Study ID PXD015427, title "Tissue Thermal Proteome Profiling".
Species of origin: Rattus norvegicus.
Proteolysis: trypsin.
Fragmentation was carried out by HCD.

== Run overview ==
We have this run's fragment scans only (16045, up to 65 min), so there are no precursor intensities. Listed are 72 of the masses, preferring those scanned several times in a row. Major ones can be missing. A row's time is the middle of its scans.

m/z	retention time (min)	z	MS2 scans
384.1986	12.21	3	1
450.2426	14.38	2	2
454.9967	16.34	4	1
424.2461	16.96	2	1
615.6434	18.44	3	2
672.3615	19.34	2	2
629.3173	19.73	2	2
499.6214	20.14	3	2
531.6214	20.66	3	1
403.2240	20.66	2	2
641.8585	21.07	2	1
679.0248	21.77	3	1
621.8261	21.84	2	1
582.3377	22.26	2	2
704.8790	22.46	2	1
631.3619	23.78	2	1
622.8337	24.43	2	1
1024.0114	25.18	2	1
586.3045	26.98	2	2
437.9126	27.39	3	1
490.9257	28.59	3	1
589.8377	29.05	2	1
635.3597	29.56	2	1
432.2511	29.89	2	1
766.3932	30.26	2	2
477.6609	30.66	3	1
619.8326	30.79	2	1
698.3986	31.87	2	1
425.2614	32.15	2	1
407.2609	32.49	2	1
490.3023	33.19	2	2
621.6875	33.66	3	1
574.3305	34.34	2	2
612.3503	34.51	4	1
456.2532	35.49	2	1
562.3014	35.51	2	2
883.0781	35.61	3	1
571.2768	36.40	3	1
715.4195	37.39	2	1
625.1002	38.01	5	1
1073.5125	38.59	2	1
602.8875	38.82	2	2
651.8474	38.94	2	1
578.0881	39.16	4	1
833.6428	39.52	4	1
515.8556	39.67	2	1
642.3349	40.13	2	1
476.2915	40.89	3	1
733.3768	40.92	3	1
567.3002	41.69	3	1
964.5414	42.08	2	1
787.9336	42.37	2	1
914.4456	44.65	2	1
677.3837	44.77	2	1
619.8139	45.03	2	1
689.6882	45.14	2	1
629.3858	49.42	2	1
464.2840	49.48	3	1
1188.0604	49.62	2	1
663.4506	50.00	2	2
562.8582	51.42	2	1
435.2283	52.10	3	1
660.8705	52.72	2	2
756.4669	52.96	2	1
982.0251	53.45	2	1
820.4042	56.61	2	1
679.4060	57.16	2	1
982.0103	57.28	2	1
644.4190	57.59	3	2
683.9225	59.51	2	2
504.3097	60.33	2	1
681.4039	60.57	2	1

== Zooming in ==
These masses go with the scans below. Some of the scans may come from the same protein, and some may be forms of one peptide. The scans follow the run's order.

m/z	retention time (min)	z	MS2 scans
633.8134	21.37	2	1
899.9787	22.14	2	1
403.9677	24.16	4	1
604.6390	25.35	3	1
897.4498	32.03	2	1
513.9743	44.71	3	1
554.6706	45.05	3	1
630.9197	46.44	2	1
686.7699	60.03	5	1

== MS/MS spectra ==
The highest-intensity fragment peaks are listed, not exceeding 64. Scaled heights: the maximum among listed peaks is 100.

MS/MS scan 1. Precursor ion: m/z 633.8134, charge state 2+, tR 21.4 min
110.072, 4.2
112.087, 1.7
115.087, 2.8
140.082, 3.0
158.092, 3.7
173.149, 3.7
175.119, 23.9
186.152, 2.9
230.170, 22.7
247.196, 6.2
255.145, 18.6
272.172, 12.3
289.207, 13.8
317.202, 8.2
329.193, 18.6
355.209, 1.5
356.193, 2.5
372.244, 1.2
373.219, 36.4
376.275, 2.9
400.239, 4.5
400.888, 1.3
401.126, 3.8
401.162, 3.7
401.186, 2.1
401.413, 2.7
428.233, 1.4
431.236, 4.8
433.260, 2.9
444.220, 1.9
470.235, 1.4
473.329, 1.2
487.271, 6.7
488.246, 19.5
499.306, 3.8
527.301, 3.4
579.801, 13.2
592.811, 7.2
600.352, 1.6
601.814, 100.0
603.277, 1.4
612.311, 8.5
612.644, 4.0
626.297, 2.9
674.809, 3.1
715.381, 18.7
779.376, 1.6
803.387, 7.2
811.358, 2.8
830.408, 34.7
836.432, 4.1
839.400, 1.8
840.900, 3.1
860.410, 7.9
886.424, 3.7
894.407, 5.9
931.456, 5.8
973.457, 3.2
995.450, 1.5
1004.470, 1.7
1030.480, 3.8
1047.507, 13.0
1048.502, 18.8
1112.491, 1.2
Potential peptides:
1) (tmt)-SM(ox)SIDDTPR, probability 99%
Protein: Dedicator of cytokinesis 7 (Dock7, A0A8I6ACL2)
Matched peaks: 112.087 imm. R-NH3, 158.092 y(1)-NH3, 175.119 y(1), 230.170 intact tag, 255.145 y(2)-NH3, 272.172 y(2), 289.207 a(1), 317.202 b(1), 355.209 y(3)-H2O, 356.193 y(3)-NH3, 373.219 y(3), 400.239 b(2)-CH4SO, 470.235 y(4)-H2O, 487.271 b(3)-CH4SO, 488.246 y(4), 600.352 b(4)-CH4SO, 601.814 precursor-CH4SO(2+), 603.277 y(5), 715.381 b(5)-CH4SO, 779.376 b(5), 803.387 y(7), 830.408 b(6)-CH4SO, 886.424 y(8)-CH4SO, 894.407 b(6), 931.456 b(7)-CH4SO, 995.450 b(7)

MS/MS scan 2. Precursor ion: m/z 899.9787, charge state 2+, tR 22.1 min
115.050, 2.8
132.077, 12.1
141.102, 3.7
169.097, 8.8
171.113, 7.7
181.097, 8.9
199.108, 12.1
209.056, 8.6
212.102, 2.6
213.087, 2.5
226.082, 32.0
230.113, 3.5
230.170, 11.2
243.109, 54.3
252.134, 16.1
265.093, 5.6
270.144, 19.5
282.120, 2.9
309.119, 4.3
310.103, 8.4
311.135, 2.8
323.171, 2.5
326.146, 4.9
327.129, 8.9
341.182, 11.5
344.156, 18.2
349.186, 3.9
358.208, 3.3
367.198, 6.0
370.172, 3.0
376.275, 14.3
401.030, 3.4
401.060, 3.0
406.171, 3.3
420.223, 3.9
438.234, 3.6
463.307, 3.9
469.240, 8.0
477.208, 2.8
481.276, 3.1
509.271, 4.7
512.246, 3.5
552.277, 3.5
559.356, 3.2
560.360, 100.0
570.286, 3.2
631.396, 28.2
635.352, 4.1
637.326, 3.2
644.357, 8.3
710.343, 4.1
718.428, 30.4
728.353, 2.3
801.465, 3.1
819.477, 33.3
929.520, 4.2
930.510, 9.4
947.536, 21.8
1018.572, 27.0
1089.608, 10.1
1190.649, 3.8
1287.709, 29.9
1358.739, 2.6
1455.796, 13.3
Potential peptides:
1) NQTPAPTAAQTSAPSK(tmt), probability 99%
Protein: Disco-interacting protein 2 homolog B (Dip2b, A0ABK0M0J6)
Matched peaks: 141.102 internal PA-CO, 169.097 internal PA, 171.113 internal TP-CO, 181.097 internal TP-H2O, 199.108 internal TP, 212.102 internal QT-H2O, 226.082 b(2)-NH3, 230.113 internal QT, 230.170 intact tag, 243.109 b(2), 252.134 internal TPA-H2O, 270.144 internal TPA, 326.146 b(3)-H2O, 327.129 b(3)-NH3, 341.182 internal APTA, 344.156 b(3), 367.198 internal TPAP, 376.275 y(1), 438.234 internal PAPTA, 463.307 y(2), 469.240 internal PTAAQ, 509.271 internal PAPTAA, 512.246 b(5), 560.360 y(3), 570.286 internal PTAAQT, 631.396 y(4), 635.352 y(11)-H2O(2+), 644.357 y(11)(2+), 710.343 b(7), 718.428 y(5), 801.465 y(6)-H2O, 819.477 y(6), 929.520 y(7)-H2O, 930.510 y(7)-NH3, 947.536 y(7), 1018.572 y(8), 1089.608 y(9), 1190.649 y(10), 1287.709 y(11), 1358.739 y(12), 1455.796 y(13)

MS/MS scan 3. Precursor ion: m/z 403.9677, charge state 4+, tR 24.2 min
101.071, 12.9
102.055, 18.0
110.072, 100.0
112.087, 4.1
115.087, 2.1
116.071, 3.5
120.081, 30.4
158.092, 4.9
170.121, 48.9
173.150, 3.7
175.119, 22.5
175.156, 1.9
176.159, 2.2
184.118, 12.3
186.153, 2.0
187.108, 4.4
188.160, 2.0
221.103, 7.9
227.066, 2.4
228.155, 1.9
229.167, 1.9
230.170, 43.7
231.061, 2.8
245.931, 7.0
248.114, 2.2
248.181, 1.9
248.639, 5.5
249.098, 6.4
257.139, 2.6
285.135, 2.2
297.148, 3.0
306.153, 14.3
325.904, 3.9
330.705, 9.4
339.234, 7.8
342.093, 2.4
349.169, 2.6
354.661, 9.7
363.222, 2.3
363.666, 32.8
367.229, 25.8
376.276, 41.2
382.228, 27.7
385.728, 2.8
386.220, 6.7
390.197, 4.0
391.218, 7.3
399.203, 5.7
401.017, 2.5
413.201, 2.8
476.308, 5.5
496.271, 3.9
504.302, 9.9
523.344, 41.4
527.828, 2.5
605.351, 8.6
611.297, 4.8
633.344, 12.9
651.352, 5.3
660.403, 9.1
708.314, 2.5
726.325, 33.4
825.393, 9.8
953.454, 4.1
Potential peptides:
1) (tmt)-HEDDVQHFK(tmt), probability 99%
Protein: Adapter protein GRID (Grap2, Q3KR57)
Matched peaks: 101.071 imm. Q, 102.055 imm. E, 110.072 imm. H, 120.081 imm. F, 184.118 b(1)(2+), 230.170 intact tag, 231.061 internal DD, 248.639 b(2)(2+), 257.139 internal HF-CO, 285.135 internal HF, 297.148 b(3)-H2O(2+), 306.153 b(3)(2+), 330.705 y(3)(2+), 339.234 a(1), 354.661 b(4)-H2O(2+), 363.666 b(4)(2+), 367.229 b(1), 376.276 y(1), 386.220 y(4)-NH3(2+), 413.201 b(5)(2+), 496.271 b(2), 523.344 y(2), 611.297 b(3), 660.403 y(3), 708.314 b(4)-H2O, 726.325 b(4), 825.393 b(5), 953.454 b(6)

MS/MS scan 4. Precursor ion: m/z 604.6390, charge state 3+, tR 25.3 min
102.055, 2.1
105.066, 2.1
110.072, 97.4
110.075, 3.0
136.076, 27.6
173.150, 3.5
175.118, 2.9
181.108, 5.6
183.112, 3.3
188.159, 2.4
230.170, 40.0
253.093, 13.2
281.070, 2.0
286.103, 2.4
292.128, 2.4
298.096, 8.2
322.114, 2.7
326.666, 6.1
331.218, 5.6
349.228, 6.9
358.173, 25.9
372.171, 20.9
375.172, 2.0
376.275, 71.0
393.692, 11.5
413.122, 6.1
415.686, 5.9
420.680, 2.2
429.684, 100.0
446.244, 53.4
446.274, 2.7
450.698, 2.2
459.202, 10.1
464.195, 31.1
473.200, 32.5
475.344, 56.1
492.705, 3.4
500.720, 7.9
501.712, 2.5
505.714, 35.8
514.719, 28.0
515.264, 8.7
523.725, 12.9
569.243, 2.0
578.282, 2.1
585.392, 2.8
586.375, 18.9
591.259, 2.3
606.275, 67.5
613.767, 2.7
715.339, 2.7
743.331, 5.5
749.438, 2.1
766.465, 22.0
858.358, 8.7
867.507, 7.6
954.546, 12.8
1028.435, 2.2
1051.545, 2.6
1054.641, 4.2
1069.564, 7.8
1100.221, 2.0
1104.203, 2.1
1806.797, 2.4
Potential peptides:
1) (tmt)-TN(deam)C(cam)HDSTYQVK(tmt), probability 99%
Protein: Eosinophil-associated, ribonuclease A family, member 1 like 1 (Ear1l1, Q5GAM3)
Matched peaks: 110.072 imm. H, 136.076 imm. Y, 230.170 intact tag, 253.093 internal HD, 292.128 internal YQ, 298.096 internal C(cam)H, 331.218 b(1), 372.171 b(4)(2+), 376.275 y(1), 413.122 internal N(deam)C(cam)H, 420.680 b(5)-H2O(2+), 429.684 b(5)(2+), 446.244 b(2), 464.195 b(6)-H2O(2+), 473.200 b(6)(2+), 475.344 y(2), 514.719 b(7)-H2O(2+), 523.725 b(7)(2+), 578.282 a(3), 585.392 y(3)-H2O, 586.375 y(3)-NH3, 606.275 b(3), 715.339 a(4), 743.331 b(4), 749.438 y(4)-NH3, 766.465 y(4), 858.358 b(5), 867.507 y(5), 954.546 y(6), 1028.435 b(7)-H2O, 1069.564 y(7)

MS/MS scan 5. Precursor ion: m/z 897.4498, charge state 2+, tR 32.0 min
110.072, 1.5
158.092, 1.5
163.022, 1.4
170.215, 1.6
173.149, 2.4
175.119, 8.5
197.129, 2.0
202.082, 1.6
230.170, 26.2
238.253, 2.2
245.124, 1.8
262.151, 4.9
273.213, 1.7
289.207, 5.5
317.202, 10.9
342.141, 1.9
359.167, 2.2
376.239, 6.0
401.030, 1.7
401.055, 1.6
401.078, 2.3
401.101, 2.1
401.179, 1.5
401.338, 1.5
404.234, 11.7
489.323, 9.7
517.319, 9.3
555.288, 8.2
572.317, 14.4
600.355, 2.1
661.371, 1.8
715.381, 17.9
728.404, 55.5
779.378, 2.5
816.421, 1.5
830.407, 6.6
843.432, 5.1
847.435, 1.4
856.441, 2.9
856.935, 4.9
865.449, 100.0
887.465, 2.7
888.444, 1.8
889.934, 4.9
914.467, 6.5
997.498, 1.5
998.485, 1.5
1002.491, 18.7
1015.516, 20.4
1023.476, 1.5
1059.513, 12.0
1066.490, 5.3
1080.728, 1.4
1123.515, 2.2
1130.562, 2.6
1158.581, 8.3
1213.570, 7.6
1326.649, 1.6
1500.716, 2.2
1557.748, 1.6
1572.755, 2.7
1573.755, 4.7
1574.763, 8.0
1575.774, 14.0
Potential peptides:
1) (tmt)-SSLM(ox)DTADGVPVNSR, probability 99%
Protein: Disco-interacting protein 2 homolog B (Dip2b, A0ABK0M0J6)
Matched peaks: 158.092 y(1)-NH3, 175.119 y(1), 197.129 internal VP, 202.082 internal NS, 230.170 intact tag, 245.124 y(2)-NH3, 262.151 y(2), 289.207 a(1), 317.202 b(1), 359.167 y(3)-NH3, 376.239 a(2), 404.234 b(2), 489.323 a(3), 517.319 b(3), 555.288 y(5)-NH3, 572.317 y(5), 600.355 b(4)-CH4SO, 715.381 b(5)-CH4SO, 728.404 y(7), 779.378 b(5), 843.432 y(8), 865.449 precursor-CH4SO(2+), 887.465 b(7)-CH4SO, 888.444 precursor-H2O(2+), 914.467 y(9), 997.498 y(10)-H2O, 998.485 y(10)-NH3, 1002.491 b(8)-CH4SO, 1015.516 y(10), 1059.513 b(9)-CH4SO, 1066.490 b(8), 1123.515 b(9), 1158.581 b(10)-CH4SO

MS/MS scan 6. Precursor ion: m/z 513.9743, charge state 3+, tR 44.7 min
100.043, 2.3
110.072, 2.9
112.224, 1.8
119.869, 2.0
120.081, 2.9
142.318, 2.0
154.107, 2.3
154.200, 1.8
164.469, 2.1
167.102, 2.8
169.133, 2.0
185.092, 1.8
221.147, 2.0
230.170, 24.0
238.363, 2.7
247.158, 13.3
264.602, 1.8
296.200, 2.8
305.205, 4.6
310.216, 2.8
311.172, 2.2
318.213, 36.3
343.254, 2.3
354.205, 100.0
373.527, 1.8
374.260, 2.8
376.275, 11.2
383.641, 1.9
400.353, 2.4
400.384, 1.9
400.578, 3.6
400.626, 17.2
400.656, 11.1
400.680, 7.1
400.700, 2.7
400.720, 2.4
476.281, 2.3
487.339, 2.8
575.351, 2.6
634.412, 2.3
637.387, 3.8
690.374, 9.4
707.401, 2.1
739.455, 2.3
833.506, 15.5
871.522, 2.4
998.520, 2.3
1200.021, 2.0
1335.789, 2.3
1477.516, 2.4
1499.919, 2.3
Potential peptides: no reliable match

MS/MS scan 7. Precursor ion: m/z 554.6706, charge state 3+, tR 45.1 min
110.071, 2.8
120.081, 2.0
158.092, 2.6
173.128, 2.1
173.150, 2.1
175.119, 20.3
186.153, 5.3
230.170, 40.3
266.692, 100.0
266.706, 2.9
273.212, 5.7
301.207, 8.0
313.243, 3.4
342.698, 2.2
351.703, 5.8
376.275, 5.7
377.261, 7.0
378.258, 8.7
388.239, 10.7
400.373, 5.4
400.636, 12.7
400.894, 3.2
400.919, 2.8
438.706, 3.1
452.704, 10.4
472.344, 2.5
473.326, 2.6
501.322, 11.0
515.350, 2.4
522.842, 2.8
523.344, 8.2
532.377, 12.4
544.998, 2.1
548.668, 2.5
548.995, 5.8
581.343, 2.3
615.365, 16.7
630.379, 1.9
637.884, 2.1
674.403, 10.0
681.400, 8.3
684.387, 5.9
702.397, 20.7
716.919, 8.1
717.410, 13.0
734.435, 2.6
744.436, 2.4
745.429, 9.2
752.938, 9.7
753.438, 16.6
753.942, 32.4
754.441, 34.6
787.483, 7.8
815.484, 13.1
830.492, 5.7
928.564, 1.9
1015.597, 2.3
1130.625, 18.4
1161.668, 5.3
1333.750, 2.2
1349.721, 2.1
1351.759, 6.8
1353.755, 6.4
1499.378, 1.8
Potential peptides:
1) (tmt)-ASINSLLSDK(tmt)R, probability 99%
Protein: Copper-transporting ATPase 1 (Atp7a, P70705)
Matched peaks: 158.092 y(1)-NH3, 175.119 y(1), 230.170 intact tag, 266.692 y(2)(2+), 273.212 a(1), 301.207 b(1), 388.239 b(2), 473.326 a(3), 501.322 b(3), 515.350 y(2)-NH3, 532.377 y(2), 548.668 precursor-H2O(3+), 548.995 precursor-NH3(3+), 581.343 y(8)(2+), 615.365 b(4), 630.379 y(3)-NH3, 637.884 y(9)(2+), 674.403 a(5), 681.400 y(10)(2+), 684.387 b(5)-H2O, 702.397 b(5), 717.410 y(4)-NH3, 734.435 y(4), 787.483 a(6), 815.484 b(6), 830.492 y(5)-NH3, 928.564 b(7), 1015.597 b(8), 1130.625 b(9), 1161.668 y(8)

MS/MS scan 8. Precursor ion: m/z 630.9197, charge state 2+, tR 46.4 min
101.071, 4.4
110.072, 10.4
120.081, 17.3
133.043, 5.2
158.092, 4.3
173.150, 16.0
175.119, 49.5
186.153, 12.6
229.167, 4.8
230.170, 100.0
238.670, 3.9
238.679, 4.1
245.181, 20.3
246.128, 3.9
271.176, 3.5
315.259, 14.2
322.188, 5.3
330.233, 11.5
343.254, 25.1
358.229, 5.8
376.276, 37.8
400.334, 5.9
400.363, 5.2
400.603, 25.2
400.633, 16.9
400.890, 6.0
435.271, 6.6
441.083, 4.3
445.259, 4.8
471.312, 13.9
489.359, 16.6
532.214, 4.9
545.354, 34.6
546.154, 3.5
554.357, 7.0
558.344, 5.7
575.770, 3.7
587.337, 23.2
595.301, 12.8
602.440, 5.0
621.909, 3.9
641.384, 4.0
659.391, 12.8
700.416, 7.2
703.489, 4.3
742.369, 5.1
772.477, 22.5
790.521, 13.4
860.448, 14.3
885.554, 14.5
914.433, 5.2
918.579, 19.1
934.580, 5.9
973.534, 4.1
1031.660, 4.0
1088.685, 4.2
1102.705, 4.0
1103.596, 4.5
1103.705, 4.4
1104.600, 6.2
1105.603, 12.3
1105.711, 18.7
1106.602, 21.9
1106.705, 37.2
Potential peptides:
1) (tmt)-IQSTLLK(tmt), probability 90%
2) (tmt)-LQSTLIK(tmt), probability 10%
The I/L forms fit the peaks equally well.
Protein: Copper-transporting ATPase 1 (Atp7a, P70705)
Matched peaks, assuming the first: 101.071 imm. Q, 230.170 intact tag, 315.259 a(1), 343.254 b(1), 376.276 y(1), 471.312 b(2), 489.359 y(2), 558.344 b(3), 602.440 y(3), 621.909 precursor-H2O(2+), 641.384 b(4)-H2O, 659.391 b(4), 703.489 y(4), 772.477 b(5), 790.521 y(5), 885.554 b(6), 918.579 y(6)
Probably mixed in: (tmt)-QSAALC(cam)LLR (2+, m/z 630.87): 175.119 y(1), 445.259 b(2), 587.337 b(4), 700.416 b(5), 860.448 b(6), 973.534 b(7)

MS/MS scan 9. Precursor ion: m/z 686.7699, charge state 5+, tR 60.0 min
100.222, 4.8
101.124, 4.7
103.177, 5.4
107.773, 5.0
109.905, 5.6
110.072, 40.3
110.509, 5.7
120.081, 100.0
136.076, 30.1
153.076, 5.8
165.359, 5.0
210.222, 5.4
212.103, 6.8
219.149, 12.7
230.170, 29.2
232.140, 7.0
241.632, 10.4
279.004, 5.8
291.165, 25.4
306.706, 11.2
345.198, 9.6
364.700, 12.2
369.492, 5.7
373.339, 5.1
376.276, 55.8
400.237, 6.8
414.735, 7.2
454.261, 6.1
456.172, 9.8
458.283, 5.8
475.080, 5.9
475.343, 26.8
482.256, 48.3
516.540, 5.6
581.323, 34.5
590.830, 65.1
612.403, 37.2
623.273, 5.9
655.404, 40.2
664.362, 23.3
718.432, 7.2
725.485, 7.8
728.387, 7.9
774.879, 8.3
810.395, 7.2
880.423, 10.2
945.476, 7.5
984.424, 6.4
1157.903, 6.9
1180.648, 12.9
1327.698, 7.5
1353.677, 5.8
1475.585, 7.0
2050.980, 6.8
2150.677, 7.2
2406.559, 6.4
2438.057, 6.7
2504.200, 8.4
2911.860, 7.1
Potential peptides:
1) (tmt)-DHVFVYFTDHGATGILVFPNEDLHVK(tmt) at M+1, probability 90%
Protein: Legumain (Lgmn, Q9R0J8)
Matched peaks: 110.072 imm. H, 120.081 imm. F, 136.076 imm. Y, 212.103 internal PN, 230.170 intact tag, 241.632 b(2)(2+), 291.165 b(3)(2+), 306.706 y(3)(2+), 345.198 b(1), 364.700 b(4)(2+), 376.276 y(1), 454.261 a(2), 456.172 internal PNED, 475.343 y(2), 482.256 b(2), 581.323 b(3), 590.830 y(8)(2+), 612.403 y(3), 664.362 y(9)(2+), 725.485 y(4), 728.387 b(4), 945.476 b(15)(2+), 1180.648 y(8), 1353.677 b(9)

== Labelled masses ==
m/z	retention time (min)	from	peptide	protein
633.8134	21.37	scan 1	(tmt)-SM(ox)SIDDTPR	Dock7
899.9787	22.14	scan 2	NQTPAPTAAQTSAPSK(tmt)	Dip2b
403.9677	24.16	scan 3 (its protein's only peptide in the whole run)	(tmt)-HEDDVQHFK(tmt)	Grap2 (rests on one peptide)
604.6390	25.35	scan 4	(tmt)-TN(deam)C(cam)HDSTYQVK(tmt)	Ear1l1
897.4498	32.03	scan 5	(tmt)-SSLM(ox)DTADGVPVNSR	Dip2b
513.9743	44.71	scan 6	no label	-
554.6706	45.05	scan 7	(tmt)-ASINSLLSDK(tmt)R	Atp7a
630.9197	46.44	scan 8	(tmt)-IQSTLLK(tmt)	Atp7a
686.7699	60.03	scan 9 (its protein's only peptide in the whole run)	(tmt)-DHVFVYFTDHGATGILVFPNEDLHVK(tmt) at M+1	Lgmn (rests on one peptide)

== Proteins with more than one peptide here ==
- Scans 2 and 5: 2 peptides of Disco-interacting protein 2 homolog B (Dip2b, A0ABK0M0J6). These scans cover residues 68-83 and 255-269 of its 1618 residues.
- Scans 7 and 8: 2 peptides of Copper-transporting ATPase 1 (Atp7a, P70705). These scans cover residues 103-109 and 1454-1464 of its 1492 residues.